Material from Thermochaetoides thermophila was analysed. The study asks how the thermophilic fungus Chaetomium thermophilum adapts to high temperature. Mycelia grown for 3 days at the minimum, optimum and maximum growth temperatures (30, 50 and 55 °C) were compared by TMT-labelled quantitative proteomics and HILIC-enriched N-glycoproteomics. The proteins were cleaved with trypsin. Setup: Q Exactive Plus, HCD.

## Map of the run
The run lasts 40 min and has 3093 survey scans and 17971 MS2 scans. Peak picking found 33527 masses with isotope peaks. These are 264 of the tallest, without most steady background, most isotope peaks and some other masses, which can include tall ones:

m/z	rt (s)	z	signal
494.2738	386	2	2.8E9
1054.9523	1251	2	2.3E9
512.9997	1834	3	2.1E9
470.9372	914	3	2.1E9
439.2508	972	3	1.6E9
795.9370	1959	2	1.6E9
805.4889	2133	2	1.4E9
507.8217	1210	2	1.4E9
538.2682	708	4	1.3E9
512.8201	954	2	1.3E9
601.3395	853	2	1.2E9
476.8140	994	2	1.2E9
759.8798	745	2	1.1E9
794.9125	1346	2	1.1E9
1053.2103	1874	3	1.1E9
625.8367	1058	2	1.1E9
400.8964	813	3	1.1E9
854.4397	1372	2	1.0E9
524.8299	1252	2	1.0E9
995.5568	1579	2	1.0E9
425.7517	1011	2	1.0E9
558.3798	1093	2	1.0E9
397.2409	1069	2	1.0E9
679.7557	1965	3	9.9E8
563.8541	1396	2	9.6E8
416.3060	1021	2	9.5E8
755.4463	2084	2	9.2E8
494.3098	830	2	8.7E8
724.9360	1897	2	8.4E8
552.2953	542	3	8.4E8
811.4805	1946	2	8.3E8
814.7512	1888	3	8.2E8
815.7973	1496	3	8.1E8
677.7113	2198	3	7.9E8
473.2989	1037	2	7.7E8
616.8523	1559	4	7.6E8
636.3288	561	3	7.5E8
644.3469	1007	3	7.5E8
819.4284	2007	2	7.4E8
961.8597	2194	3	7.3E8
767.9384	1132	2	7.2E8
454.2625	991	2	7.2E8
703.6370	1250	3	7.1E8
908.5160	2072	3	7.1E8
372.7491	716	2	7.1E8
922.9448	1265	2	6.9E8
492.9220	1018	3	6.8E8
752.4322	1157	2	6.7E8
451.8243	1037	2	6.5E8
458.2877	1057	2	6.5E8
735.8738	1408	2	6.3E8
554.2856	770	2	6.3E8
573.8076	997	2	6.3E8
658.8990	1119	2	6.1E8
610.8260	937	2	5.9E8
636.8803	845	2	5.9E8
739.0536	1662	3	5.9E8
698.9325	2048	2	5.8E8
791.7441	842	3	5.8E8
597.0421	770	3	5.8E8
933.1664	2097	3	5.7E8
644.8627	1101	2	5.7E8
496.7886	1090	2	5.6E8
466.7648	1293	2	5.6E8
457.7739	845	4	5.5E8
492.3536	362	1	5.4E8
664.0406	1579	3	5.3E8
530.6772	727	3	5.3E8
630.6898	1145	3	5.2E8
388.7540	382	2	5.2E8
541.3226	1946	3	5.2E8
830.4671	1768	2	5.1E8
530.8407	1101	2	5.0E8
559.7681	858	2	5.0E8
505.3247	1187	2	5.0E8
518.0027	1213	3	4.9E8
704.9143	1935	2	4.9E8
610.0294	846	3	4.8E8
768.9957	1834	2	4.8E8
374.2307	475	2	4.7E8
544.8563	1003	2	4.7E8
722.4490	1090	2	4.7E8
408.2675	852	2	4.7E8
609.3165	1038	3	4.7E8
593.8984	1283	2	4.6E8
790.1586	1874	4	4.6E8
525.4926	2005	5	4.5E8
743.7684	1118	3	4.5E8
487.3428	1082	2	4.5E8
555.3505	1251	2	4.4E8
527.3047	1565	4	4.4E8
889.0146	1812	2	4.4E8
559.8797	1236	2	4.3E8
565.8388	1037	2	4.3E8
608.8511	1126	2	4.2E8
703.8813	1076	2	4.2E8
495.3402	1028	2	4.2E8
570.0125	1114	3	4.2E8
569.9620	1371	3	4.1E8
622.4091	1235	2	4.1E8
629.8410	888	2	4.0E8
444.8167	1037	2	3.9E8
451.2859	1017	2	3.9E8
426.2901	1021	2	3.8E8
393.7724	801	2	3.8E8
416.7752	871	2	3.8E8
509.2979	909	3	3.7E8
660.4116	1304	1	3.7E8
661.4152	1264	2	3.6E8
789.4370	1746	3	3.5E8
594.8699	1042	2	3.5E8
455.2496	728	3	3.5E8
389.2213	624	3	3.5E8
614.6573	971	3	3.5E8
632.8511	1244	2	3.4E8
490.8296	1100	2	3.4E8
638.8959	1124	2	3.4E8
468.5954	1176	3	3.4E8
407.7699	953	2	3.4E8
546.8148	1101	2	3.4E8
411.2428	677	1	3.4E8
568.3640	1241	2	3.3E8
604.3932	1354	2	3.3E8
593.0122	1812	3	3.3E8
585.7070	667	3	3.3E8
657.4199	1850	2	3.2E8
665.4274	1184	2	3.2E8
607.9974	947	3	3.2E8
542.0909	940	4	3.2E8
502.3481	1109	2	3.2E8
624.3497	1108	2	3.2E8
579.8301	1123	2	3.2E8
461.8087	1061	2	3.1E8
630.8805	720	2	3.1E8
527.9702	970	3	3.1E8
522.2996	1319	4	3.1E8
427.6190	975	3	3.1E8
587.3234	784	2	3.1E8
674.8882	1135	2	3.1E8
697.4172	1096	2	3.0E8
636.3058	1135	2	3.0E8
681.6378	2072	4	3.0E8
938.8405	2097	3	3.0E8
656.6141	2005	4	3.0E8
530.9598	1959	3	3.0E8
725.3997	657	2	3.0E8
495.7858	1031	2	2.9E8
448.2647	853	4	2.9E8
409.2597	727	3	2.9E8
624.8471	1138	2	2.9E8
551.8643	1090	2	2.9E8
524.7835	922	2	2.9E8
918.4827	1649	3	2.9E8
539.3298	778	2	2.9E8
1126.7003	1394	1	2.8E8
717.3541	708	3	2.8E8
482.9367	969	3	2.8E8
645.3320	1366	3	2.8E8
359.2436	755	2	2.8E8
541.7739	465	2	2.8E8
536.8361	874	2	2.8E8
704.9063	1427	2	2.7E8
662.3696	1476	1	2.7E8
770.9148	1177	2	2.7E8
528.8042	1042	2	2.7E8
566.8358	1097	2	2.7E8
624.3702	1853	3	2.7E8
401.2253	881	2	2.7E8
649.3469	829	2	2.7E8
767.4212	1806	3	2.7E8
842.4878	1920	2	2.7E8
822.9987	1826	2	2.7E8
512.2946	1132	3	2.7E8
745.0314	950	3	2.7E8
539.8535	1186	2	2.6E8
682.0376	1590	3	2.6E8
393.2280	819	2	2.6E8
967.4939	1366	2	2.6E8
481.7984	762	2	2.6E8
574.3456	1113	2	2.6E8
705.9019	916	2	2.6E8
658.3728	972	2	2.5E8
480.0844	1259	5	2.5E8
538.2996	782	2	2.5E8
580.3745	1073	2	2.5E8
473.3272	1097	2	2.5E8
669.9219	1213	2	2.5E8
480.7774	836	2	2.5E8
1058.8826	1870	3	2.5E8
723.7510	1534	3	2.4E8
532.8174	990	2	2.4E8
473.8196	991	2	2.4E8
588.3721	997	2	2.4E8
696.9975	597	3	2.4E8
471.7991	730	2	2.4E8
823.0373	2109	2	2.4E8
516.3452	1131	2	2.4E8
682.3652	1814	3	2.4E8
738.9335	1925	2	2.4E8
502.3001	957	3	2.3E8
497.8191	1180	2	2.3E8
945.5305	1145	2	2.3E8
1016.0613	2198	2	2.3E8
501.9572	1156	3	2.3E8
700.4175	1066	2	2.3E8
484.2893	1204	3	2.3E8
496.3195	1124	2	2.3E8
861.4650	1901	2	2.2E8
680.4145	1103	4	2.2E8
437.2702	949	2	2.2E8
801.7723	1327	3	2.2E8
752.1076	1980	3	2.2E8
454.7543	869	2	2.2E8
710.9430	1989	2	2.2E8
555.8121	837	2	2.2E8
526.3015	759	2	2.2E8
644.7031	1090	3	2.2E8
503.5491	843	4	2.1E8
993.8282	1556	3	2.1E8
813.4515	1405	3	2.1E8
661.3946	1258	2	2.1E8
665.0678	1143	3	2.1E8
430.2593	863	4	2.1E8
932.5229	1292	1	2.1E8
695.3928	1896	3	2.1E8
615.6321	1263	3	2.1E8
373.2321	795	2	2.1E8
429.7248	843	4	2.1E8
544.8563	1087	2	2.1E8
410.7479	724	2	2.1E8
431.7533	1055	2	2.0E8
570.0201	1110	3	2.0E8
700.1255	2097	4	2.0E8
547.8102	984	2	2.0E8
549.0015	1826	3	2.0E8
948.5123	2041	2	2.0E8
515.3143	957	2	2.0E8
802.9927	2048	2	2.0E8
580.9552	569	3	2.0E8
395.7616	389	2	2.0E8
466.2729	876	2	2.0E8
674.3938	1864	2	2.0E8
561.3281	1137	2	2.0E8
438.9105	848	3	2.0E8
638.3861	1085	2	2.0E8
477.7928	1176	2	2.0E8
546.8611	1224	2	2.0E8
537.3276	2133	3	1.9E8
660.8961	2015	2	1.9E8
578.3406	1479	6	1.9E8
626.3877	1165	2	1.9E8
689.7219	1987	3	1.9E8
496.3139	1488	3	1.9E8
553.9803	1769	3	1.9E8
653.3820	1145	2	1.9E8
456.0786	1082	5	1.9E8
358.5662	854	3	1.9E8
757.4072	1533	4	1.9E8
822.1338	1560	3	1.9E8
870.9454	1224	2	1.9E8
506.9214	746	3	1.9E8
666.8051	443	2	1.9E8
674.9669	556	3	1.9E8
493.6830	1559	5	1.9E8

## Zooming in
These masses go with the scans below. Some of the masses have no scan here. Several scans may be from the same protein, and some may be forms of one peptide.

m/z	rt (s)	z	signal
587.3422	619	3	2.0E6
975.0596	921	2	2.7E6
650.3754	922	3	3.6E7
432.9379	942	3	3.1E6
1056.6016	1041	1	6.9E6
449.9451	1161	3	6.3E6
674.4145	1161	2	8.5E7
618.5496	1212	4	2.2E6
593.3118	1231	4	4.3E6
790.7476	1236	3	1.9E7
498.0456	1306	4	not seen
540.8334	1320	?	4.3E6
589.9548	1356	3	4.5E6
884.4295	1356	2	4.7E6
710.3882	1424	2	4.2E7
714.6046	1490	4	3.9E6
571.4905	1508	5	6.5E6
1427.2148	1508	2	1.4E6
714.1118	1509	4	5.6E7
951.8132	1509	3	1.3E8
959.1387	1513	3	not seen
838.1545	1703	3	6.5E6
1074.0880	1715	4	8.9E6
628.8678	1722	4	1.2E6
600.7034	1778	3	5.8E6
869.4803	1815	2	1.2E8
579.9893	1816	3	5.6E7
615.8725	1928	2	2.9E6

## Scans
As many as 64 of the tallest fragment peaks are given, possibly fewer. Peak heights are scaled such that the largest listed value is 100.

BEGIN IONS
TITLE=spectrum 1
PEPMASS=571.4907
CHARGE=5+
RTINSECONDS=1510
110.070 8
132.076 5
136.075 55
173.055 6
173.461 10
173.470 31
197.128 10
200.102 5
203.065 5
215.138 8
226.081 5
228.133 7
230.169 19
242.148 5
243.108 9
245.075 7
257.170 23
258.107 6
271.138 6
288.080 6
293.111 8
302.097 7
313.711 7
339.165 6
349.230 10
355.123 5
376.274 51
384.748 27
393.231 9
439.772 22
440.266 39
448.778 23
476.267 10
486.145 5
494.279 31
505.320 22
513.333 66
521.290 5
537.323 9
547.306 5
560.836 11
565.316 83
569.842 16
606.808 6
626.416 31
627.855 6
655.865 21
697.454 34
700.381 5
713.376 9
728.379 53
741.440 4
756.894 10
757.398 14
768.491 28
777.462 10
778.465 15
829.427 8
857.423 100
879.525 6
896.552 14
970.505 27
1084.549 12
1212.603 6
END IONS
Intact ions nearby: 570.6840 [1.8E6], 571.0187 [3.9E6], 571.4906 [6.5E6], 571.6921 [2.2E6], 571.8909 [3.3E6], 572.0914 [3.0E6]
Peak annotations:
- 376.274: y1 +K(+229.16)
- 513.333: y2 +H
- 257.170: y2²⁺
- 626.416: y3 +L
- 313.711: y3²⁺
- 697.454: y4 +A
- 349.230: y4²⁺
- 768.491: y5 +A
- 384.748: y5²⁺
- 896.552: y6 +Q
- 448.778: y6²⁺
- 505.320: y7²⁺ +I
- 569.842: y8²⁺ +E
- 655.865: y10²⁺ +GD
- 713.376: y11²⁺ +D
- 756.894: y12²⁺ +S
- 393.231: b1 +(+229.16)-Y
- 494.279: b2 +T
- 565.316: b3 +A
- 728.379: b4 +Y
- 857.423: b5 +E
- 970.505: b6 +L
- 1084.549: b7 +N
- 1212.603: b8 +Q
- 879.525: y6-NH3
- 440.266: y6-NH3²⁺
- 560.836: y8-H2O²⁺
- 476.267: b2-H2O
- 547.306: b3-H2O
- 537.323: a3
- 700.381: a4
- 829.427: a5
- 173.055: int(DG)
- 200.102: int(QA)
- 203.065: int(SD)
- 228.133: int(LN)
- 242.148: int(IQ)
- 243.108: int(NQ)
- 245.075: int(DE)
- 258.107: int(QE)
- 271.138: int(QAA)
- 288.080: int(DGD)
- 293.111: int(YE)
- 302.097: int(GDE)
- 110.070: immonium H
- 136.075: immonium Y
- 230.169: intact tag
- 757.398: y12²⁺ iso1
Peptide call: (+229.16)-YTAYELNQESDGDEIQAALHK(+229.16) 0.99
Source protein: Glutaredoxin domain-containing protein (CTHT_0068860, G0SH63, Chaetomium thermophilum)

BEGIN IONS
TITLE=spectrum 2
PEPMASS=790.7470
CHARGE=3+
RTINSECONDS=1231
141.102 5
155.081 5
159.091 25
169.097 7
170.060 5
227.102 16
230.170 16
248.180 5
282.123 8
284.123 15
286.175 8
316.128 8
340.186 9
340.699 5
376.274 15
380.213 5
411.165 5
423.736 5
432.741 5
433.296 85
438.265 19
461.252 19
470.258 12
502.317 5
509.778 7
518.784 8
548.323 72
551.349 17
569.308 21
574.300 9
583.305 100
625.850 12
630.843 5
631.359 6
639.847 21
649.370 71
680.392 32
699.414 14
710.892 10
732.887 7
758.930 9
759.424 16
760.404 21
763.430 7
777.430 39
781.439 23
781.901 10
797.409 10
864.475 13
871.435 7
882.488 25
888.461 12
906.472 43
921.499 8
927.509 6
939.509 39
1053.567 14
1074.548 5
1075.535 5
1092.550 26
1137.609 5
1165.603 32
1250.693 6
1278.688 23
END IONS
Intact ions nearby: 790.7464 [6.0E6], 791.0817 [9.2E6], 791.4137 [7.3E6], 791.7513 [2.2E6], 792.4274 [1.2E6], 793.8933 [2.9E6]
Peak annotations:
- 376.274: y1 +K(+229.16)
- 433.296: y2 +G
- 548.323: y3 +N(+0.98)
- 649.370: y4 +T
- 777.430: y5 +Q
- 906.472: y6 +E
- 1092.550: y7 +W
- 438.265: b2 +(+229.16)-AH
- 551.349: b3 +I
- 680.392: b4 +E
- 340.699: b4²⁺
- 781.439: b5 +T
- 882.488: b6 +T
- 939.509: b7 +G
- 470.258: b7²⁺
- 518.784: b8²⁺ +P
- 1165.603: b9 +E
- 583.305: b9²⁺
- 1278.688: b10 +I
- 639.847: b10²⁺
- 732.887: b11²⁺ +W
- 797.409: b12²⁺ +E
- 631.359: y4-H2O
- 759.424: y5-H2O
- 760.404: y5-NH3
- 380.213: y5-H2O²⁺
- 888.461: y6-H2O
- 1074.548: y7-H2O
- 763.430: b5-H2O
- 864.475: b6-H2O
- 432.741: b6-H2O²⁺
- 921.499: b7-H2O
- 461.252: b7-H2O²⁺
- 509.778: b8-H2O²⁺
- 574.300: b9-H2O²⁺
- 630.843: b10-H2O²⁺
- 1137.609: a9
- 1250.693: a10
- 155.081: int(GP)
- 227.102: int(PE)
- 284.123: int(GPE)
- 316.128: int(WE)
- 340.186: int(PEI)
- 159.091: immonium W
- 230.170: intact tag
Peptide call: (+229.16)-AHIETTGPEIWEQTN(+0.98)GK(+229.16) 0.99
Source protein: Cysteine synthase 1 (CTHT_0069910, G0SHG2, Chaetomium thermophilum)

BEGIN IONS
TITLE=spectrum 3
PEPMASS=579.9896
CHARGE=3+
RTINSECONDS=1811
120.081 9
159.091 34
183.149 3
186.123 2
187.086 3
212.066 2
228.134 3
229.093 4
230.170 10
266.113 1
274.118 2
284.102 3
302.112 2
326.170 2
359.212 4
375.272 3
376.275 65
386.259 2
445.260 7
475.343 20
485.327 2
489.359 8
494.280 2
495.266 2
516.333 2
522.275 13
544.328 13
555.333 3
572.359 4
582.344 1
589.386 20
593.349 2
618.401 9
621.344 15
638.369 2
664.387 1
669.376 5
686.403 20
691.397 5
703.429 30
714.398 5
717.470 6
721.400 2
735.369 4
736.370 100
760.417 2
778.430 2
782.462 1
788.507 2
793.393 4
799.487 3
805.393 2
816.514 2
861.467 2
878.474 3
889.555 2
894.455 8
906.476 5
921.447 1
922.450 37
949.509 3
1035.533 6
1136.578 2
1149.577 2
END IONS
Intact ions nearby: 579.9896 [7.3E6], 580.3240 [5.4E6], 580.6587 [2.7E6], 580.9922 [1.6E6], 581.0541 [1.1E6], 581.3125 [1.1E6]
Peak annotations:
- 376.275: y1 +K(+229.16)
- 475.343: y2 +V
- 589.386: y3 +N
- 703.429: y4 +N
- 816.514: y5 +L
- 359.212: b1 +(+229.16)-E
- 522.275: b2 +Y
- 621.344: b3 +V
- 736.370: b4 +D
- 922.450: b5 +W
- 1035.533: b6 +L
- 1149.577: b7 +N
- 572.359: y3-NH3
- 686.403: y4-NH3
- 799.487: y5-NH3
- 494.280: a2
- 593.349: a3
- 894.455: a5
- 228.134: int(LN)
- 229.093: int(NN)
- 274.118: int(DW-CO)
- 302.112: int(DW)
- 159.091: immonium W
- 230.170: intact tag
Peptide call: (+229.16)-EYVDWLNNVK(+229.16) 0.99
Source protein: Uncharacterized protein (CTHT_0017340, G0S2I4, Chaetomium thermophilum)

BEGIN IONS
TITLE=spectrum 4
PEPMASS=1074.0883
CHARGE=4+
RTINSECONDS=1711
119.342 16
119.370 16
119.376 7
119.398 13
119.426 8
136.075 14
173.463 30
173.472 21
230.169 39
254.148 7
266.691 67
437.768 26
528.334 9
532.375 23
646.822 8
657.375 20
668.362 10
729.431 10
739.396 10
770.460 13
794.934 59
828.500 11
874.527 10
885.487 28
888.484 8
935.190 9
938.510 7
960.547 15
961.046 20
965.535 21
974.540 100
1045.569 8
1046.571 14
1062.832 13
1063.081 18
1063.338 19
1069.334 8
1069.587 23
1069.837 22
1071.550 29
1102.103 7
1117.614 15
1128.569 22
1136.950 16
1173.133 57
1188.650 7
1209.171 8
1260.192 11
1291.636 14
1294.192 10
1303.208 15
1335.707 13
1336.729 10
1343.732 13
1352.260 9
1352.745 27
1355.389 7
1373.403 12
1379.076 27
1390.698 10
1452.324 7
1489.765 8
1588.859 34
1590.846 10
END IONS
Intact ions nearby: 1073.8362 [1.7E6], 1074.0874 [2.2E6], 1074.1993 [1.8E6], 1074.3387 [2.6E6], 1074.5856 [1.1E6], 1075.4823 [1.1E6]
Peak annotations:
- 532.375: y2 +K(+229.16)R
- 266.691: y2²⁺
- 874.527: y5 +VQD
- 437.768: y5²⁺
- 1046.571: y7 +GD
- 1117.614: y8 +A
- 1188.650: y9 +A
- 1335.707: y10 +F
- 668.362: y10²⁺
- 1588.859: y13 +PGV
- 794.934: y13²⁺
- 938.510: y16²⁺ +TSV
- 1045.569: y18²⁺ +TL
- 1173.133: y21²⁺ +PGT
- 935.190: y23³⁺ +TK(+229.16)
- 528.334: b3 +(+229.16)-GQL
- 657.375: b4 +E
- 770.460: b5 +L
- 885.487: b6 +D
- 1071.550: b8 +AD
- 1128.569: b9 +G
- 1291.636: b10 +Y
- 1390.698: b11 +V
- 1489.765: b12 +V
- 974.540: b14²⁺ +TK(+229.16)
- 1102.103: b17²⁺ +PGT
- 1209.171: b19²⁺ +TL
- 1303.208: b21²⁺ +TS
- 1352.745: b22²⁺ +V
- 1373.403: b34³⁺
- 965.535: b14-H2O²⁺
- 1294.192: b21-H2O²⁺
- 1343.732: b22-H2O²⁺
- 1069.334: parent-H2O⁴⁺
- 1069.587: parent-NH3⁴⁺
- 254.148: int(VPG)
- 136.075: immonium Y
- 230.169: intact tag
- 1069.837: parent-NH3⁴⁺ iso1
Peptide call: (+229.16)-GQLELDADGYVVTK(+229.16)PGTTLTSVPGVFAAGDVQDK(+229.16)R picked at isotope +1 0.99
Source protein: thioredoxin-disulfide reductase (NADPH) (CTHT_0059240, G0SD78, Chaetomium thermophilum)

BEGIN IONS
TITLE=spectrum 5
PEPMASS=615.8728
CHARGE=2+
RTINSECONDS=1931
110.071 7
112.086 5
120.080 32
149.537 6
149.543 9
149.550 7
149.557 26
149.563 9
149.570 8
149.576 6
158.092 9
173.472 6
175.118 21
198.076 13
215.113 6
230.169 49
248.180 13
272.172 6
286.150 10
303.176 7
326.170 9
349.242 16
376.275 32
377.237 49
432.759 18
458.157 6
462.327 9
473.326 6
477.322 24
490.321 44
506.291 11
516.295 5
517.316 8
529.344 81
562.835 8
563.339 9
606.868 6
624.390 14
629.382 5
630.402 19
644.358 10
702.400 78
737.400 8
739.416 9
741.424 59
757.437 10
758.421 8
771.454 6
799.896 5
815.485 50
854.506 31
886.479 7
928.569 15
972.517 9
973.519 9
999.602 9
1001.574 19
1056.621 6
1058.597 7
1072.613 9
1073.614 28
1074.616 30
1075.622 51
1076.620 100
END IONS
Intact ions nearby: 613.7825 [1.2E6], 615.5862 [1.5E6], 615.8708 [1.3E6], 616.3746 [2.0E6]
Peak annotations:
- 175.118: y1 +R
- 303.176: y3 +AG
- 529.344: y5 +LI
- 741.424: y7 +PD
- 854.506: y8 +L
- 377.237: b1 +(+229.16)-F
- 490.321: b2 +L
- 702.400: b4 +PD
- 815.485: b5 +L
- 928.569: b6 +I
- 999.602: b7 +A
- 1056.621: b8 +G
- 158.092: y1-NH3
- 215.113: y2-NH3
- 286.150: y3-NH3
- 349.242: a1
- 462.327: a2
- 606.868: parent-H2O²⁺
- 326.170: int(LPD)
- 112.086: immonium R-NH3
- 120.080: immonium F
- 230.169: intact tag
Peptide call: (+229.16)-FLPDLIAGR 0.99
Source protein: Isovaleryl-CoA dehydrogenase-like protein (CTHT_0013310, G0S1E5, Chaetomium thermophilum)

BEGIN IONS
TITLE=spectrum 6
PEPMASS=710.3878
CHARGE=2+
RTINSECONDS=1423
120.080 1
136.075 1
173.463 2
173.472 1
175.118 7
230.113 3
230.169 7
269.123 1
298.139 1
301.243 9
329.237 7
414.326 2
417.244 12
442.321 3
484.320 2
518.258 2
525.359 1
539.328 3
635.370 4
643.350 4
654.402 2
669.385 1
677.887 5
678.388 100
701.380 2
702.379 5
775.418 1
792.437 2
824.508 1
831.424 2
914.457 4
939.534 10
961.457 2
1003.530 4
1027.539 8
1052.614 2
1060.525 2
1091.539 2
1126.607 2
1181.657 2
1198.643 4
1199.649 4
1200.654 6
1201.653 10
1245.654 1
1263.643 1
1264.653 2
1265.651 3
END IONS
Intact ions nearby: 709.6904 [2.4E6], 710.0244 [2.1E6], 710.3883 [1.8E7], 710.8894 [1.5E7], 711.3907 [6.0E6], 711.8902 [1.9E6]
Peak annotations:
- 175.118: y1 +R
- 417.244: y3 +LE
- 702.379: y6 +GLD
- 831.424: y7 +E
- 1091.539: y9 +LM(+15.99)
- 329.237: b1 +(+229.16)-V
- 442.321: b2 +L
- 775.418: b5 +M(+15.99)EG
- 1003.530: b7 +LD
- 1245.654: b9 +LE
- 914.457: y8-CH4SO
- 1027.539: y9-CH4SO
- 525.359: b3-CH4SO
- 654.402: b4-CH4SO
- 824.508: b6-CH4SO
- 939.534: b7-CH4SO
- 1052.614: b8-CH4SO
- 1181.657: b9-CH4SO
- 301.243: a1
- 414.326: a2
- 678.388: parent-CH4SO²⁺
- 701.380: parent-H2O²⁺
- 230.169: intact tag
Peptide call: (+229.16)-VLM(+15.99)EGLDLER 0.99
Source protein: Isovaleryl-CoA dehydrogenase-like protein (CTHT_0013310, G0S1E5, Chaetomium thermophilum)

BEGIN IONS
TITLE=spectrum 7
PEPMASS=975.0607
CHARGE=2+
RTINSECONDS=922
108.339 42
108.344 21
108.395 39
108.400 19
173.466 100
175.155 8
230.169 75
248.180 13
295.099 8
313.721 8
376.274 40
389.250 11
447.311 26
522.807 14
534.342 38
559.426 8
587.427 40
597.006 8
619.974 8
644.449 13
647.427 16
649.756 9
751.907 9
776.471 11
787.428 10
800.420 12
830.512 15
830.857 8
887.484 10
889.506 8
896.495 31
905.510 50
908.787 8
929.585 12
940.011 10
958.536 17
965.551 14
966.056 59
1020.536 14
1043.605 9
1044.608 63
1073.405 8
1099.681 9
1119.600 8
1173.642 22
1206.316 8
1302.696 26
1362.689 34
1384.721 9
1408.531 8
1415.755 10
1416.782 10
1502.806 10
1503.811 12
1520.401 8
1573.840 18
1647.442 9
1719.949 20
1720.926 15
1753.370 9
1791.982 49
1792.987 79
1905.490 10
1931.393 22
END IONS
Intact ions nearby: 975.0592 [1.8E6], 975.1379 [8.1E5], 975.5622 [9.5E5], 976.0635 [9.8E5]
Peak annotations:
- 376.274: y1 +K(+229.16)
- 447.311: y2 +A
- 534.342: y3 +S
- 647.427: y4 +L
- 776.471: y5 +E
- 905.510: y6 +E
- 1020.536: y7 +D
- 1119.600: y8 +V
- 1362.689: y11 +GGE
- 587.427: b1 +(+229.16)-K(+229.16)
- 644.449: b2 +G
- 830.512: b4 +GE
- 929.585: b5 +V
- 1044.608: b6 +D
- 522.807: b6²⁺
- 1173.642: b7 +E
- 1302.696: b8 +E
- 1502.806: b10 +LS
- 751.907: b10²⁺
- 1573.840: b11 +A
- 787.428: b11²⁺
- 559.426: a1
- 966.056: parent-H2O²⁺
- 230.169: intact tag
- 1503.811: b10 iso1
Peptide call: (+229.16)-K(+229.16)GGEVDEELSAK(+229.16) 0.99
Source protein: Uncharacterized protein (CTHT_0017340, G0S2I4, Chaetomium thermophilum)

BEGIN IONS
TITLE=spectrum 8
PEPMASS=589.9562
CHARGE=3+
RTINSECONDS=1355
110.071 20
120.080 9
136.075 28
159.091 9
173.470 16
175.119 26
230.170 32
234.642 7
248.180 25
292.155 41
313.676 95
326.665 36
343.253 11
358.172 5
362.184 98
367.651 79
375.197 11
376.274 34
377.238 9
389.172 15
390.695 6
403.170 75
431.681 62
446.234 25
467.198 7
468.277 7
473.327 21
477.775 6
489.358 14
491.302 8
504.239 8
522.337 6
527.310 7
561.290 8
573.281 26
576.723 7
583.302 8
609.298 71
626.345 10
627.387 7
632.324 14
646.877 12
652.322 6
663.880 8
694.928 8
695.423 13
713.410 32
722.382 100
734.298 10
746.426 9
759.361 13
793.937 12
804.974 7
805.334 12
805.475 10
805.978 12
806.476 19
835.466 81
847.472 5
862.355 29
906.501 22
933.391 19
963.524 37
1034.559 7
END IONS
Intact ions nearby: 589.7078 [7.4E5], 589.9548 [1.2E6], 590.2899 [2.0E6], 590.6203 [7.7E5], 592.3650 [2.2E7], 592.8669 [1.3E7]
Peak annotations:
- 175.119: y1 +R
- 375.197: y3 +AE
- 446.234: y4 +A
- 609.298: y5 +Y
- 722.382: y6 +L
- 835.466: y7 +I
- 906.501: y8 +A
- 963.524: y9 +G
- 1034.559: y10 +A
- 468.277: b2 +(+229.16)-TH
- 234.642: b2²⁺
- 583.302: b3 +D
- 292.155: b3²⁺
- 734.298: b4 +C(+47.98)
- 367.651: b4²⁺
- 805.334: b5 +A
- 403.170: b5²⁺
- 862.355: b6 +G
- 431.681: b6²⁺
- 933.391: b7 +A
- 467.198: b7²⁺
- 358.172: y3-NH3
- 110.071: immonium H
- 136.075: immonium Y
- 230.170: intact tag
Peptide call: (+229.16)-THDC(+47.98)AGAILYAAER 0.90
Source protein: Isovaleryl-CoA dehydrogenase-like protein (CTHT_0013310, G0S1E5, Chaetomium thermophilum)

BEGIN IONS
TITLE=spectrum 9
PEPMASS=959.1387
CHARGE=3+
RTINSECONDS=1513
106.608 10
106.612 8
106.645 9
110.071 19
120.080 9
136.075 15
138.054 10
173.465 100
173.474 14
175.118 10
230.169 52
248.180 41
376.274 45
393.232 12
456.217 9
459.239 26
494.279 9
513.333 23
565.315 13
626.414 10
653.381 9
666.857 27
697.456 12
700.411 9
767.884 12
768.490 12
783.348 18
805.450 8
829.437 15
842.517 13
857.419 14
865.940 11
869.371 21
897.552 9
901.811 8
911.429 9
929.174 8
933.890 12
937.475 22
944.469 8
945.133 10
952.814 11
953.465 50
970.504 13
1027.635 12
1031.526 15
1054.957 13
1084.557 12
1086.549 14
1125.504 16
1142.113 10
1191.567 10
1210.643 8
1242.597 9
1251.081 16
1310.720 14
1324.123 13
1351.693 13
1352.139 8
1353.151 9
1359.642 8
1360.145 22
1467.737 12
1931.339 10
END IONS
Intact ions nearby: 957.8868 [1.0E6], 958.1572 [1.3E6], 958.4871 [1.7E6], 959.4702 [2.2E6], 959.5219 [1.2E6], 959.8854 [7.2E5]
Against scan 1, this peptide measures about 21.98 Da heavier. Recurring here: that scan's b5, b6, b7, y1, y2, y3, y4 and y5. Moved by the same mass, divided by the ion's charge: that scan's y12²⁺ to 767.884.
Peak annotations:
- 376.274: y1 +K(+229.16)
- 513.333: y2 +H
- 626.414: y3 +L
- 697.456: y4 +A
- 768.490: y5 +A
- 1310.720: y10
- 767.884: y12²⁺ +SD(+21.98)
- 1191.567: y19²⁺
- 393.232: b1 +(+229.16)-Y
- 494.279: b2 +T
- 565.315: b3 +A
- 857.419: b5 +YE
- 970.504: b6 +L
- 1084.557: b7 +N
- 110.071: immonium H
- 136.075: immonium Y
- 230.169: intact tag
Peptide call: (+229.16)-YTAYELNQESDGDEIQAALHK(+229.16) with a sodium ion in place of a proton (+21.982 Da) (unlocalised) 0.90
Source protein: Glutaredoxin domain-containing protein (CTHT_0068860, G0SH63, Chaetomium thermophilum)

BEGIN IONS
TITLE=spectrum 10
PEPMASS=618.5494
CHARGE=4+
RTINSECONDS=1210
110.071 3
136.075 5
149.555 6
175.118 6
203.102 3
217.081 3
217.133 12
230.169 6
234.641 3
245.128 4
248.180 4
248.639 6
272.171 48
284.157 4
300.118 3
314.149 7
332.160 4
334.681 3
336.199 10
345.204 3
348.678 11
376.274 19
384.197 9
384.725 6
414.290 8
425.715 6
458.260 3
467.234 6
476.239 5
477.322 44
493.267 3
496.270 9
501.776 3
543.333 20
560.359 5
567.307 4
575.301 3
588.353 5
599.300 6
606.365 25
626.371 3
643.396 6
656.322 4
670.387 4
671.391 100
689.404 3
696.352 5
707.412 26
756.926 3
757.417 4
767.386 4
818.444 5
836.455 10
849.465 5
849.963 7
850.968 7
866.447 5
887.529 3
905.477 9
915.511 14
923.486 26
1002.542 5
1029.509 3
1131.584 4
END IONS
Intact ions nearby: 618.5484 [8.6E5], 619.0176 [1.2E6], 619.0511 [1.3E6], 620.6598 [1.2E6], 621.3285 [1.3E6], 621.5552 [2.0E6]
Peak annotations:
- 175.118: y1 +R
- 272.171: y2 +P
- 866.447: y7
- 1029.509: y8 +Y
- 496.270: b2 +(+229.16)-EH
- 248.639: b2²⁺
- 567.307: b3 +A
- 284.157: b3²⁺
- 696.352: b4 +E
- 348.678: b4²⁺
- 767.386: b5 +A
- 384.197: b5²⁺
- 599.300: b9²⁺
- 656.322: b10²⁺ +N
- 425.715: b6-H2O²⁺
- 476.239: b7-H2O²⁺
- 110.071: immonium H
- 136.075: immonium Y
- 230.169: intact tag
Peptide call: (+229.16)-EHAEATTLDNMYTQLHDPR 0.99
Source protein: non-specific serine/threonine protein kinase (CTHT_0073340, G0SHT9, Chaetomium thermophilum)

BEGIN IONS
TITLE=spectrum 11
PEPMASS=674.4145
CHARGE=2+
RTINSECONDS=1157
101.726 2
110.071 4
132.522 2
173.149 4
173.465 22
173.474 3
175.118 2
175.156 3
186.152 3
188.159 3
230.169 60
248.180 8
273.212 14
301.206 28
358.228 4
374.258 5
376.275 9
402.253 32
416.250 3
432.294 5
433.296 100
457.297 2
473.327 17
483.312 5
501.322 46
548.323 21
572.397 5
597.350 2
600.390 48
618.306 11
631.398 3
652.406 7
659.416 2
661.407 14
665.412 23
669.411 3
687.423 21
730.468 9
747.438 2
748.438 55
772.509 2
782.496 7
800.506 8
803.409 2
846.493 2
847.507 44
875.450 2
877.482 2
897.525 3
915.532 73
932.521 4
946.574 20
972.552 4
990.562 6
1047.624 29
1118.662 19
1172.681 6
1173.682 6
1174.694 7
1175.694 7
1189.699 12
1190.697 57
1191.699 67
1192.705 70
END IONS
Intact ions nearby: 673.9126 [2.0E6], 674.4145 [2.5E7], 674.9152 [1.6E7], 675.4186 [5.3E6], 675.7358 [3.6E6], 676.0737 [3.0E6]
Peak annotations:
- 376.275: y1 +K(+229.16)
- 433.296: y2 +G
- 548.323: y3 +D
- 661.407: y4 +L
- 748.438: y5 +S
- 847.507: y6 +V
- 946.574: y7 +V
- 1047.624: y8 +T
- 301.206: b1 +(+229.16)-A
- 402.253: b2 +T
- 501.322: b3 +V
- 600.390: b4 +V
- 687.423: b5 +S
- 800.506: b6 +L
- 915.532: b7 +D
- 972.552: b8 +G
- 483.312: b3-H2O
- 669.411: b5-H2O
- 782.496: b6-H2O
- 897.525: b7-H2O
- 273.212: a1
- 374.258: a2
- 473.327: a3
- 572.397: a4
- 772.509: a6
- 665.412: parent-H2O²⁺
- 230.169: intact tag
Peptide call: (+229.16)-ATVVSLDGK(+229.16) 0.99
Source protein: Porphobilinogen deaminase (CTHT_0027800, G0S786, Chaetomium thermophilum)

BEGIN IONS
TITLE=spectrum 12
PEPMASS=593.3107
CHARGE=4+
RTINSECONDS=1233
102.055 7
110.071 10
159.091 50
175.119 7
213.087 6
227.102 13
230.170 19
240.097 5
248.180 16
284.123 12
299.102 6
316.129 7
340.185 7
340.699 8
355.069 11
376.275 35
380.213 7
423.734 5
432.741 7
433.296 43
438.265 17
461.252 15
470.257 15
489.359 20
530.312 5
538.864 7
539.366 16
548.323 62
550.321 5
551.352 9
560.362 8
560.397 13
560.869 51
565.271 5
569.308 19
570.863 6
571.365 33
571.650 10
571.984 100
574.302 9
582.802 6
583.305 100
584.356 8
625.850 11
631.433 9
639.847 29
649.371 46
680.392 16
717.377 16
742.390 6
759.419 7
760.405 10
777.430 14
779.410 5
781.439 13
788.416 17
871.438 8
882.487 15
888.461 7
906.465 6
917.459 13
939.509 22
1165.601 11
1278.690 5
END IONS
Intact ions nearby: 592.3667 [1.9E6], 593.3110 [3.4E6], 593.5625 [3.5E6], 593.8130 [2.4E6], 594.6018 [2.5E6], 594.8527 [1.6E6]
Same neutral mass as scan 2, at another charge and at about the same time. Recurring here: that scan's b10, b10²⁺, y1, y2, y3, y4, y5 and y6.
Peak annotations:
- 376.275: y1 +K(+229.16)
- 433.296: y2 +G
- 548.323: y3 +N(+0.98)
- 649.371: y4 +T
- 777.430: y5 +Q
- 906.465: y6 +E
- 438.265: b2 +(+229.16)-AH
- 551.352: b3 +I
- 680.392: b4 +E
- 340.699: b4²⁺
- 781.439: b5 +T
- 882.487: b6 +T
- 939.509: b7 +G
- 470.257: b7²⁺
- 1165.601: b9 +PE
- 583.305: b9²⁺
- 1278.690: b10 +I
- 639.847: b10²⁺
- 530.312: y3-H2O
- 759.419: y5-H2O
- 760.405: y5-NH3
- 380.213: y5-H2O²⁺
- 888.461: y6-H2O
- 432.741: b6-H2O²⁺
- 461.252: b7-H2O²⁺
- 574.302: b9-H2O²⁺
- 227.102: int(PE)
- 284.123: int(GPE)
- 316.129: int(WE)
- 340.185: int(PEI)
- 102.055: immonium E
- 110.071: immonium H
- 159.091: immonium W
- 230.170: intact tag
Peptide call: (+229.16)-AHIETTGPEIWEQTN(+0.98)GK(+229.16) 0.99
Source protein: Cysteine synthase 1 (CTHT_0069910, G0SHG2, Chaetomium thermophilum)

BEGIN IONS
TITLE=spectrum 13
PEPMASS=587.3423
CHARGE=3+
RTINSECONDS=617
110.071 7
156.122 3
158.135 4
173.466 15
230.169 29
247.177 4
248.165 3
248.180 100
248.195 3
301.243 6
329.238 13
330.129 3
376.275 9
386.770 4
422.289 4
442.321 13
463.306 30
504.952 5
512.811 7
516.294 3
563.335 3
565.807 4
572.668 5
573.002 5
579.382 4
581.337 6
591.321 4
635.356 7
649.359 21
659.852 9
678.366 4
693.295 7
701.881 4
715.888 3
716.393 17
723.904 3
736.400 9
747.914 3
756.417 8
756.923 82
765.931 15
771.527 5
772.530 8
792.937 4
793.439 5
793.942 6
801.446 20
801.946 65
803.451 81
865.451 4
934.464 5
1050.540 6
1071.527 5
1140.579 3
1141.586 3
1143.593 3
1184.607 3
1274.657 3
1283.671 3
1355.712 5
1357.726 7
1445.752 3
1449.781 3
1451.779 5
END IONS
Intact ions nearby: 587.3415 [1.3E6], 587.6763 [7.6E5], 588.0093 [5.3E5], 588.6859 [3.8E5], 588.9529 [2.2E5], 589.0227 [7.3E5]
Peak annotations: no assignments
Peptide call: unassigned

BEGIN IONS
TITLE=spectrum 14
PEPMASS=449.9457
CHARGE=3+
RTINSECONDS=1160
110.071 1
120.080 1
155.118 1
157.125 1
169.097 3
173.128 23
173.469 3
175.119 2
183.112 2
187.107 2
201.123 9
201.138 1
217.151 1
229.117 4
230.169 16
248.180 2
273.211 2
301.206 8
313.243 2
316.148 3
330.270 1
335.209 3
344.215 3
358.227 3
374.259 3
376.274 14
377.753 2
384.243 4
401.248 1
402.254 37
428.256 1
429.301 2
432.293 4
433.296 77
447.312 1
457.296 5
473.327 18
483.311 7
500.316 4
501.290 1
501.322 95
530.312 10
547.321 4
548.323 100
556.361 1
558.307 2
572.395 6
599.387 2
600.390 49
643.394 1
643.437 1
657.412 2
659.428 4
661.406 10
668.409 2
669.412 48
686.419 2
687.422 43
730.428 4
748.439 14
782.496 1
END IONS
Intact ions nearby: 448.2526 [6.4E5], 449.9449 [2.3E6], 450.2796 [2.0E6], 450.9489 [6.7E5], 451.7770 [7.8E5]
The same neutral mass as scan 11, in a different charge state and at about the same time. The peaks in common include scan 11's b3, b4, b5, y1, y2, y3, y4 and y5.
Peak annotations:
- 376.274: y1 +K(+229.16)
- 433.296: y2 +G
- 217.151: y2²⁺
- 548.323: y3 +D
- 661.406: y4 +L
- 748.439: y5 +S
- 301.206: b1 +(+229.16)-A
- 402.254: b2 +T
- 501.322: b3 +V
- 600.390: b4 +V
- 687.422: b5 +S
- 530.312: y3-H2O
- 643.394: y4-H2O
- 730.428: y5-H2O
- 384.243: b2-H2O
- 483.311: b3-H2O
- 669.412: b5-H2O
- 782.496: b6-H2O
- 273.211: a1
- 374.259: a2
- 473.327: a3
- 572.395: a4
- 659.428: a5
- 169.097: int(VS-H2O)
- 173.128: int(TV-CO)
- 183.112: int(TV-H2O)
- 187.107: int(VS)
- 201.123: int(TV)
- 229.117: int(LD)
- 316.148: int(SLD)
- 230.169: intact tag
Peptide call: (+229.16)-ATVVSLDGK(+229.16) 0.99
Source protein: Porphobilinogen deaminase (CTHT_0027800, G0S786, Chaetomium thermophilum)

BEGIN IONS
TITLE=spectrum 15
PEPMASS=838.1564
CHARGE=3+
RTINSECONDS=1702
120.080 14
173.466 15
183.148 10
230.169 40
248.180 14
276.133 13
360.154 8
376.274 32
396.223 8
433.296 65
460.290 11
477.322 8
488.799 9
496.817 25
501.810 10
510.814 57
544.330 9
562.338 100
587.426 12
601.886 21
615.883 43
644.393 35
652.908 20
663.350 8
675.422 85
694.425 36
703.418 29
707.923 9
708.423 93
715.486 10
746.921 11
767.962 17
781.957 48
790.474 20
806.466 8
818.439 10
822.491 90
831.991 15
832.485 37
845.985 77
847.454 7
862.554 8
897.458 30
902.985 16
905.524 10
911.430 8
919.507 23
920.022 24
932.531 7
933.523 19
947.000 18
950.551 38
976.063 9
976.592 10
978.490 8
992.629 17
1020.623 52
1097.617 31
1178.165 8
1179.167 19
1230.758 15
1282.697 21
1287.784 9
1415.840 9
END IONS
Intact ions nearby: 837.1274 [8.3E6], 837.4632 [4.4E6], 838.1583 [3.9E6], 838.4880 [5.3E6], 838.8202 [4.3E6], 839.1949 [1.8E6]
Peak annotations:
- 376.274: y1 +K(+229.16)
- 433.296: y2 +G
- 562.338: y3 +Q(+0.98)
- 675.422: y4 +I
- 822.491: y5 +F
- 950.551: y6 +Q
- 1097.617: y7 +F
- 1282.697: y9 +GQ
- 746.921: y11²⁺ +PI
- 587.426: b1 +(+229.16)-K(+229.16)
- 715.486: b2 +Q
- 862.554: b3 +F
- 460.290: b4²⁺ +G
- 1020.623: b5 +T
- 510.814: b5²⁺
- 1230.758: b7 +PI
- 615.883: b7²⁺
- 1287.784: b8 +G
- 644.393: b8²⁺
- 1415.840: b9 +Q
- 708.423: b9²⁺
- 781.957: b10²⁺ +F
- 845.985: b11²⁺ +Q
- 976.063: b13²⁺ +FI
- 544.330: y3-H2O
- 933.523: y6-NH3
- 501.810: b5-H2O²⁺
- 992.629: a5
- 832.485: parent-NH3³⁺
- 276.133: int(QF)
- 396.223: int(PIGQ)
- 120.080: immonium F
- 230.169: intact tag
Peptide call: (+229.16)-K(+229.16)QFGTPIGQFQFIQ(+0.98)GK(+229.16) 0.99
Source protein: Isovaleryl-CoA dehydrogenase-like protein (CTHT_0013310, G0S1E5, Chaetomium thermophilum)

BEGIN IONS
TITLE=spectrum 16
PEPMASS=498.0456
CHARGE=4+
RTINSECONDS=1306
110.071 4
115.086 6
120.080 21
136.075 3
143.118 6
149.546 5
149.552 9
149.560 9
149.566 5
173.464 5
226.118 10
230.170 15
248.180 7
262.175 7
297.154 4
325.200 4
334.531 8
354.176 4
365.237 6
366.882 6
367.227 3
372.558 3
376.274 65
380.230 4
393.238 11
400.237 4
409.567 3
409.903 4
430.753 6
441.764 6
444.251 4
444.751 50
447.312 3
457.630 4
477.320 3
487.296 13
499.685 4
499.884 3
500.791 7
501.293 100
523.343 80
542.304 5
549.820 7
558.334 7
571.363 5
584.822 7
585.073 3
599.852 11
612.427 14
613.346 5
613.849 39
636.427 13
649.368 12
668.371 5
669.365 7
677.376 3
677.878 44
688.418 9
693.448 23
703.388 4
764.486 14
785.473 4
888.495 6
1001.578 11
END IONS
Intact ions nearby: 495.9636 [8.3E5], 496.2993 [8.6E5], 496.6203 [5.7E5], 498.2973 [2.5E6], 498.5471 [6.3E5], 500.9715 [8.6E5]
Peak annotations: no assignments
Peptide call: no confident match

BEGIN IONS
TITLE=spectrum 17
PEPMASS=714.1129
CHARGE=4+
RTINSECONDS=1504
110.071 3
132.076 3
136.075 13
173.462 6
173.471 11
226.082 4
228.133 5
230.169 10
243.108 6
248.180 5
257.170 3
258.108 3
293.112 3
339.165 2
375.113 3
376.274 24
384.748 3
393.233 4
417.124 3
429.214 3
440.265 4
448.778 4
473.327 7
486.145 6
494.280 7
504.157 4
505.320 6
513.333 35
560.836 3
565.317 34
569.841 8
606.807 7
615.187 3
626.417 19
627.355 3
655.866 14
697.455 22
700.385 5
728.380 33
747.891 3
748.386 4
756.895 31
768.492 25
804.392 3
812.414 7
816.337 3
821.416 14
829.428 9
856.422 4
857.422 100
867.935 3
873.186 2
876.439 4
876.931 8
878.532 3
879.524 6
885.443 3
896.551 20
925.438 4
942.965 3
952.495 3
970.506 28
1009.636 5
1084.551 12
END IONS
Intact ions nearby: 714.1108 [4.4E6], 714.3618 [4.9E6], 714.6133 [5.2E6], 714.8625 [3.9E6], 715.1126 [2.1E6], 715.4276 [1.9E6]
The same neutral mass as scan 1, at another charge and at about the same time. The peaks in common include scan 1's y5, y5²⁺, y6, y6²⁺, y7²⁺, y8²⁺, y10²⁺ and y12²⁺.
Peak annotations:
- 376.274: y1 +K(+229.16)
- 513.333: y2 +H
- 257.170: y2²⁺
- 626.417: y3 +L
- 697.455: y4 +A
- 768.492: y5 +A
- 384.748: y5²⁺
- 896.551: y6 +Q
- 448.778: y6²⁺
- 1009.636: y7 +I
- 505.320: y7²⁺
- 569.841: y8²⁺ +E
- 627.355: y9²⁺ +D
- 655.866: y10²⁺ +G
- 756.895: y12²⁺ +SD
- 821.416: y13²⁺ +E
- 885.443: y14²⁺ +Q
- 393.233: b1 +(+229.16)-Y
- 494.280: b2 +T
- 565.317: b3 +A
- 728.380: b4 +Y
- 857.422: b5 +E
- 970.506: b6 +L
- 1084.551: b7 +N
- 879.524: y6-NH3
- 440.265: y6-NH3²⁺
- 560.836: y8-H2O²⁺
- 747.891: y12-H2O²⁺
- 748.386: y12-NH3²⁺
- 812.414: y13-H2O²⁺
- 876.439: y14-H2O²⁺
- 876.931: y14-NH3²⁺
- 952.495: b6-H2O
- 700.385: a4
- 829.428: a5
- 228.133: int(LN)
- 243.108: int(NQ)
- 258.108: int(QE)
- 293.112: int(YE)
- 375.113: int(SDGD)
- 417.124: int(DGDE)
- 110.071: immonium H
- 136.075: immonium Y
- 230.169: intact tag
Peptide call: (+229.16)-YTAYELNQESDGDEIQAALHK(+229.16) 0.99
Source protein: Glutaredoxin domain-containing protein (CTHT_0068860, G0SH63, Chaetomium thermophilum)

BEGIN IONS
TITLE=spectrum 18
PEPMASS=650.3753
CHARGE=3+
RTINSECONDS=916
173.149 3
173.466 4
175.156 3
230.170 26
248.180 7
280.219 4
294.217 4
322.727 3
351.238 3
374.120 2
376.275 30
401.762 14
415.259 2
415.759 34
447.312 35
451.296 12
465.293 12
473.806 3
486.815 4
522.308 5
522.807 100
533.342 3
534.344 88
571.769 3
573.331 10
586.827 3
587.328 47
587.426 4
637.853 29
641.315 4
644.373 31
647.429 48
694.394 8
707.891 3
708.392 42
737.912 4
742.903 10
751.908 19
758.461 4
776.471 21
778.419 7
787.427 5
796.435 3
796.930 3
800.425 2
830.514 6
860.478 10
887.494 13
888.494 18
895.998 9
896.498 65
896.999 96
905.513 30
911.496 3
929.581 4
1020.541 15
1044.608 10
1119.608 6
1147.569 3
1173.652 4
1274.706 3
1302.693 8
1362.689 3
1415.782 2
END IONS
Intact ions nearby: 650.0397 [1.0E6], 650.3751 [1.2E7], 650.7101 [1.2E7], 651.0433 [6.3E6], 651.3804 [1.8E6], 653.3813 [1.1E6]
Same neutral mass as scan 7, at another charge and at about the same time. Shared peaks include scan 7's y2, y3, y4, y5, y6, y7, y8 and y11.
Peak annotations:
- 376.275: y1 +K(+229.16)
- 447.312: y2 +A
- 534.344: y3 +S
- 647.429: y4 +L
- 776.471: y5 +E
- 905.513: y6 +E
- 1020.541: y7 +D
- 1119.608: y8 +V
- 1362.689: y11 +GGE
- 587.426: b1 +(+229.16)-K(+229.16)
- 294.217: b1²⁺
- 322.727: b2²⁺ +G
- 351.238: b3²⁺ +G
- 830.514: b4 +E
- 415.759: b4²⁺
- 929.581: b5 +V
- 465.293: b5²⁺
- 1044.608: b6 +D
- 522.807: b6²⁺
- 1173.652: b7 +E
- 587.328: b7²⁺
- 1302.693: b8 +E
- 1415.782: b9 +L
- 708.392: b9²⁺
- 751.908: b10²⁺ +S
- 787.427: b11²⁺ +A
- 758.461: y5-H2O
- 887.494: y6-H2O
- 888.494: y6-NH3
- 742.903: b10-H2O²⁺
- 778.419: b11-H2O²⁺
- 1274.706: a8
- 644.373: parent-H2O³⁺
- 374.120: int(DEE)
- 230.170: intact tag
Peptide call: (+229.16)-K(+229.16)GGEVDEELSAK(+229.16) 0.99
Source protein: Uncharacterized protein (CTHT_0017340, G0S2I4, Chaetomium thermophilum)

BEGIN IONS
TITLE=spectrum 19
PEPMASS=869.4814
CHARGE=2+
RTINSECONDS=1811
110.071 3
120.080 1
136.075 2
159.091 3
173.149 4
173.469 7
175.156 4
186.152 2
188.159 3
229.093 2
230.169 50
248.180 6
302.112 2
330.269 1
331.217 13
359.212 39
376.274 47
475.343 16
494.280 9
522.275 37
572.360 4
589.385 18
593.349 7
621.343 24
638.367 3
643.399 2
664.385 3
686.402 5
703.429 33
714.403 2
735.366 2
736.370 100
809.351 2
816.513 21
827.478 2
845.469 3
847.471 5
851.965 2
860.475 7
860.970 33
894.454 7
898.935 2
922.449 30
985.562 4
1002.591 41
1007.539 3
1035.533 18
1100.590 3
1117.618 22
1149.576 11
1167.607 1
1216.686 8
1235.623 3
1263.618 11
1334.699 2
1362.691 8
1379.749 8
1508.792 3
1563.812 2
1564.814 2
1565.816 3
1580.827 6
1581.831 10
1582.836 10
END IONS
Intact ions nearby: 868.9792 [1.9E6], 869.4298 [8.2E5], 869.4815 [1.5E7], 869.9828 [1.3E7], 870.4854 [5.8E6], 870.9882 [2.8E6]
Same neutral mass as scan 3, at another charge and at about the same time. Recurring here: that scan's b5, b6, b7, y1, y2, y3, y4 and y5.
Peak annotations:
- 376.274: y1 +K(+229.16)
- 475.343: y2 +V
- 589.385: y3 +N
- 703.429: y4 +N
- 816.513: y5 +L
- 1002.591: y6 +W
- 1117.618: y7 +D
- 1216.686: y8 +V
- 1379.749: y9 +Y
- 359.212: b1 +(+229.16)-E
- 522.275: b2 +Y
- 621.343: b3 +V
- 736.370: b4 +D
- 922.449: b5 +W
- 1035.533: b6 +L
- 1149.576: b7 +N
- 1263.618: b8 +N
- 1362.691: b9 +V
- 572.360: y3-NH3
- 686.402: y4-NH3
- 985.562: y6-NH3
- 1100.590: y7-NH3
- 331.217: a1
- 494.280: a2
- 593.349: a3
- 894.454: a5
- 1007.539: a6
- 1235.623: a8
- 1334.699: a9
- 860.475: parent-H2O²⁺
- 860.970: parent-NH3²⁺
- 229.093: int(NN)
- 302.112: int(DW)
- 136.075: immonium Y
- 159.091: immonium W
- 230.169: intact tag
Peptide call: (+229.16)-EYVDWLNNVK(+229.16) 0.99
Source protein: Uncharacterized protein (CTHT_0017340, G0S2I4, Chaetomium thermophilum)

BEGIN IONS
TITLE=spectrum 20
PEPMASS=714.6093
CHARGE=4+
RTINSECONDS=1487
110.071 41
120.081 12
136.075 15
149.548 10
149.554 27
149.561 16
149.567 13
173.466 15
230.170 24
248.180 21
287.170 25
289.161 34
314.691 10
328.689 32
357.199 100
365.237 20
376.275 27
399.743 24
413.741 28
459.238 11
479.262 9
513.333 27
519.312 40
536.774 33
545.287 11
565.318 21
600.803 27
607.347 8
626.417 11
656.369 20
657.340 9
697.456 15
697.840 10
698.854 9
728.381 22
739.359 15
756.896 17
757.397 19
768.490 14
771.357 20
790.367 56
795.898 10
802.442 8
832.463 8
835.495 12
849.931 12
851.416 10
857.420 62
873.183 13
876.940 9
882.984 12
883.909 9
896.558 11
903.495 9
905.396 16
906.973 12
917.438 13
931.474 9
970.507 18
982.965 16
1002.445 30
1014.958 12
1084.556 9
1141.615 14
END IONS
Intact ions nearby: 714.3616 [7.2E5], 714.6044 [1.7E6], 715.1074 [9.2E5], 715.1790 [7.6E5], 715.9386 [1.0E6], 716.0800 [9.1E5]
Peak annotations:
- 376.275: y1 +K(+229.16)
- 513.333: y2 +H
- 626.417: y3 +L
- 697.456: y4 +A
- 768.490: y5 +A
- 896.558: y6 +Q
- 756.896: y12²⁺
- 565.318: b3 +(+229.16)-YTA
- 728.381: b4 +Y
- 857.420: b5 +E
- 970.507: b6 +L
- 1084.556: b7 +N
- 876.940: y14-NH3²⁺
- 365.237: a1
- 110.071: immonium H
- 136.075: immonium Y
- 230.170: intact tag
- 757.397: y12²⁺ iso1
Peptide call: (+229.16)-YTAYELNQESDGDEIQAALHK(+229.16) picked at isotope +2 0.40 / (+229.16)-YTAYELNQ(+0.98)ESDGDEIQAALHK(+229.16) picked at isotope +1 0.30 / (+229.16)-YTAYELN(+0.98)QESDGDEIQAALHK(+229.16) picked at isotope +1 0.15
Source protein: Glutaredoxin domain-containing protein (CTHT_0068860, G0SH63, Chaetomium thermophilum)

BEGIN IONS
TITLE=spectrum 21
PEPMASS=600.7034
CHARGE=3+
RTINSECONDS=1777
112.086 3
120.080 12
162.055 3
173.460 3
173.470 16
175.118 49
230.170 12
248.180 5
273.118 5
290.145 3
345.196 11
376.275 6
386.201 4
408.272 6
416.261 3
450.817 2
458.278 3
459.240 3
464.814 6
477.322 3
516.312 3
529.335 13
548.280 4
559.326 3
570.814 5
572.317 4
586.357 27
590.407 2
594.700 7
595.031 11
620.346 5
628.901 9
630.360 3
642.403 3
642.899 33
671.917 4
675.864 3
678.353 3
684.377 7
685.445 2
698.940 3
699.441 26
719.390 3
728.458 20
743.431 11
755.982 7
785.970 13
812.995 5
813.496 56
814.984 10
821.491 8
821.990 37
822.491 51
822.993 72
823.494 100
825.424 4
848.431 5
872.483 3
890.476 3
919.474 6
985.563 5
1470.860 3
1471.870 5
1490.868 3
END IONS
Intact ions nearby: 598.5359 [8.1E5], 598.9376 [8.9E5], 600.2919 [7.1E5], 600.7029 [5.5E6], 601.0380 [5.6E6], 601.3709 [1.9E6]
Peak annotations:
- 175.118: y1 +R
- 290.145: y2 +D
- 516.312: y4 +LL
- 872.483: y7 +ENL
- 985.563: y8 +L
- 671.917: y9²⁺ +K(+229.16)
- 728.458: y10²⁺ +L
- 345.196: b1 +(+229.16)-D
- 458.278: b2 +L
- 408.272: b3²⁺ +K(+229.16)
- 464.814: b4²⁺ +L
- 529.335: b5²⁺ +E
- 586.357: b6²⁺ +N
- 642.899: b7²⁺ +L
- 699.441: b8²⁺ +L
- 755.982: b9²⁺ +L
- 813.496: b10²⁺ +D
- 273.118: y2-NH3
- 386.201: y3-NH3
- 594.700: parent-H2O³⁺
- 595.031: parent-NH3³⁺
- 112.086: immonium R-NH3
- 230.170: intact tag
Peptide call: (+229.16)-DLK(+229.16)LENLLLDR 0.99
Source protein: non-specific serine/threonine protein kinase (CTHT_0073340, G0SHT9, Chaetomium thermophilum)

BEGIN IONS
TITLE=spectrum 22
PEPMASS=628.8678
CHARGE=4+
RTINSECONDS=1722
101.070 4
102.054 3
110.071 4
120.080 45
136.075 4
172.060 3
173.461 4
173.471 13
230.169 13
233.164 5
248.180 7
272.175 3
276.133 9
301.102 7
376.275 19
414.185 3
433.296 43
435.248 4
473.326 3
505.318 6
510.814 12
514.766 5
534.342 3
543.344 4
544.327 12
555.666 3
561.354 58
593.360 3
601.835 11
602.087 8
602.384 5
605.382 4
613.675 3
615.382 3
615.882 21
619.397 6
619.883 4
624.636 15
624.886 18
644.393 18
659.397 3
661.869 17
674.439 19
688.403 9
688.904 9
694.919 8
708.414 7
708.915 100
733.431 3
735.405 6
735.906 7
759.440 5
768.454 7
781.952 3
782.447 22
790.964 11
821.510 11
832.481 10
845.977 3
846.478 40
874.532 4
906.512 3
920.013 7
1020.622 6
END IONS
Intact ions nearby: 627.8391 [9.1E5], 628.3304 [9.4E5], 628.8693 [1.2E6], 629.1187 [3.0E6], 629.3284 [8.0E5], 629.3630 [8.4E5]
Same neutral mass as scan 15, in a different charge state and at about the same time. A modification may sit on another residue here, which would move the fragments between the two sites. Shared peaks include that scan's b5, b5²⁺, b7²⁺, b8²⁺, y1 and y2.
Peak annotations:
- 376.275: y1 +K(+229.16)
- 433.296: y2 +G
- 561.354: y3 +Q
- 674.439: y4 +I
- 821.510: y5 +F
- 1020.622: b5
- 510.814: b5²⁺
- 615.882: b7²⁺ +PI
- 644.393: b8²⁺ +G
- 708.915: b9²⁺ +Q(+0.98)
- 782.447: b10²⁺ +F
- 846.478: b11²⁺ +Q
- 920.013: b12²⁺ +F
- 543.344: y3-H2O
- 544.327: y3-NH3
- 276.133: int(QF)
- 101.070: immonium Q
- 120.080: immonium F
- 230.169: intact tag
Peptide call: (+229.16)-K(+229.16)QFGTPIGQ(+0.98)FQFIQGK(+229.16) 0.95
Source protein: Isovaleryl-CoA dehydrogenase-like protein (CTHT_0013310, G0S1E5, Chaetomium thermophilum)

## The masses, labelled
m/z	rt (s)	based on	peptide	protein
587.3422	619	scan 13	unknown	-
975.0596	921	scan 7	(+229.16)-K(+229.16)GGEVDEELSAK(+229.16)	Uncharacterized protein (G0S2I4)
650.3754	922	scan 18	(+229.16)-K(+229.16)GGEVDEELSAK(+229.16)	Uncharacterized protein (G0S2I4)
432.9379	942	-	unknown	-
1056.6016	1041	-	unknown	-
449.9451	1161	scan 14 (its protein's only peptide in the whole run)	(+229.16)-ATVVSLDGK(+229.16)	Porphobilinogen deaminase (G0S786) (rests on one peptide)
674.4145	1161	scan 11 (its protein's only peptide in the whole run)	(+229.16)-ATVVSLDGK(+229.16)	Porphobilinogen deaminase (G0S786) (rests on one peptide)
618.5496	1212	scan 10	(+229.16)-EHAEATTLDNMYTQLHDPR	non-specific serine/threonine protein kinase (G0SHT9)
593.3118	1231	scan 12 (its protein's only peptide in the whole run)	(+229.16)-AHIETTGPEIWEQTN(+0.98)GK(+229.16)	Cysteine synthase 1 (G0SHG2) (rests on one peptide)
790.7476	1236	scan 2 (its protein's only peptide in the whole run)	(+229.16)-AHIETTGPEIWEQTN(+0.98)GK(+229.16)	Cysteine synthase 1 (G0SHG2) (rests on one peptide)
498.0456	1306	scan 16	unknown	-
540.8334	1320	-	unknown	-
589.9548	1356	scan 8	(+229.16)-THDC(+47.98)AGAILYAAER	Isovaleryl-CoA dehydrogenase-like protein (G0S1E5)
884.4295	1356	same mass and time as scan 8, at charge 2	(+229.16)-THDC(+47.98)AGAILYAAER	Isovaleryl-CoA dehydrogenase-like protein (G0S1E5)
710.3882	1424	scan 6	(+229.16)-VLM(+15.99)EGLDLER	Isovaleryl-CoA dehydrogenase-like protein (G0S1E5)
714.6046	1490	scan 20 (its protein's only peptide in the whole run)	(+229.16)-YTAYELNQESDGDEIQAALHK(+229.16) picked at isotope +2 (uncertain)	Glutaredoxin domain-containing protein (G0SH63) (rests on one peptide)
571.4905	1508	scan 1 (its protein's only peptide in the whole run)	(+229.16)-YTAYELNQESDGDEIQAALHK(+229.16)	Glutaredoxin domain-containing protein (G0SH63) (rests on one peptide)
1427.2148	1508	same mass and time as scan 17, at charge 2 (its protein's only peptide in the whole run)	(+229.16)-YTAYELNQESDGDEIQAALHK(+229.16)	Glutaredoxin domain-containing protein (G0SH63) (rests on one peptide)
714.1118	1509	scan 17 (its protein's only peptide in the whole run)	(+229.16)-YTAYELNQESDGDEIQAALHK(+229.16)	Glutaredoxin domain-containing protein (G0SH63) (rests on one peptide)
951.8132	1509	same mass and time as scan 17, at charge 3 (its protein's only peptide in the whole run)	(+229.16)-YTAYELNQESDGDEIQAALHK(+229.16)	Glutaredoxin domain-containing protein (G0SH63) (rests on one peptide)
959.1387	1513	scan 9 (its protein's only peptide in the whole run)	(+229.16)-YTAYELNQESDGDEIQAALHK(+229.16) with a sodium ion in place of a proton (+21.982 Da); the site is not settled	Glutaredoxin domain-containing protein (G0SH63) (rests on one peptide)
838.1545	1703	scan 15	(+229.16)-K(+229.16)QFGTPIGQFQFIQ(+0.98)GK(+229.16)	Isovaleryl-CoA dehydrogenase-like protein (G0S1E5)
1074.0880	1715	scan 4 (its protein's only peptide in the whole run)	(+229.16)-GQLELDADGYVVTK(+229.16)PGTTLTSVPGVFAAGDVQDK(+229.16)R picked at isotope +1	thioredoxin-disulfide reductase (NADPH) (G0SD78) (rests on one peptide)
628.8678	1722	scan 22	(+229.16)-K(+229.16)QFGTPIGQ(+0.98)FQFIQGK(+229.16)	Isovaleryl-CoA dehydrogenase-like protein (G0S1E5)
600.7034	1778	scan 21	(+229.16)-DLK(+229.16)LENLLLDR	non-specific serine/threonine protein kinase (G0SHT9)
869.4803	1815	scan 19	(+229.16)-EYVDWLNNVK(+229.16)	Uncharacterized protein (G0S2I4)
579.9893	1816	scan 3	(+229.16)-EYVDWLNNVK(+229.16)	Uncharacterized protein (G0S2I4)
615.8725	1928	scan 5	(+229.16)-FLPDLIAGR	Isovaleryl-CoA dehydrogenase-like protein (G0S1E5)

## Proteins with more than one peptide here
- Scans 3, 7, 18 and 19: 2 peptides of Uncharacterized protein (CTHT_0017340, G0S2I4, Chaetomium thermophilum). These scans cover residues 60-71 and 277-286 of its 291 residues.
- Scans 5, 6, 8, 15 and 22: 4 peptides of Isovaleryl-CoA dehydrogenase-like protein (CTHT_0013310, G0S1E5, Chaetomium thermophilum). These scans cover residues 159-167, 286-295, 321-336 and 366-379 of its 439 residues.
- Scans 10 and 21: 2 peptides of non-specific serine/threonine protein kinase (CTHT_0073340, G0SHT9, Chaetomium thermophilum). These scans cover residues 318-328 and 903-921 of its 1063 residues.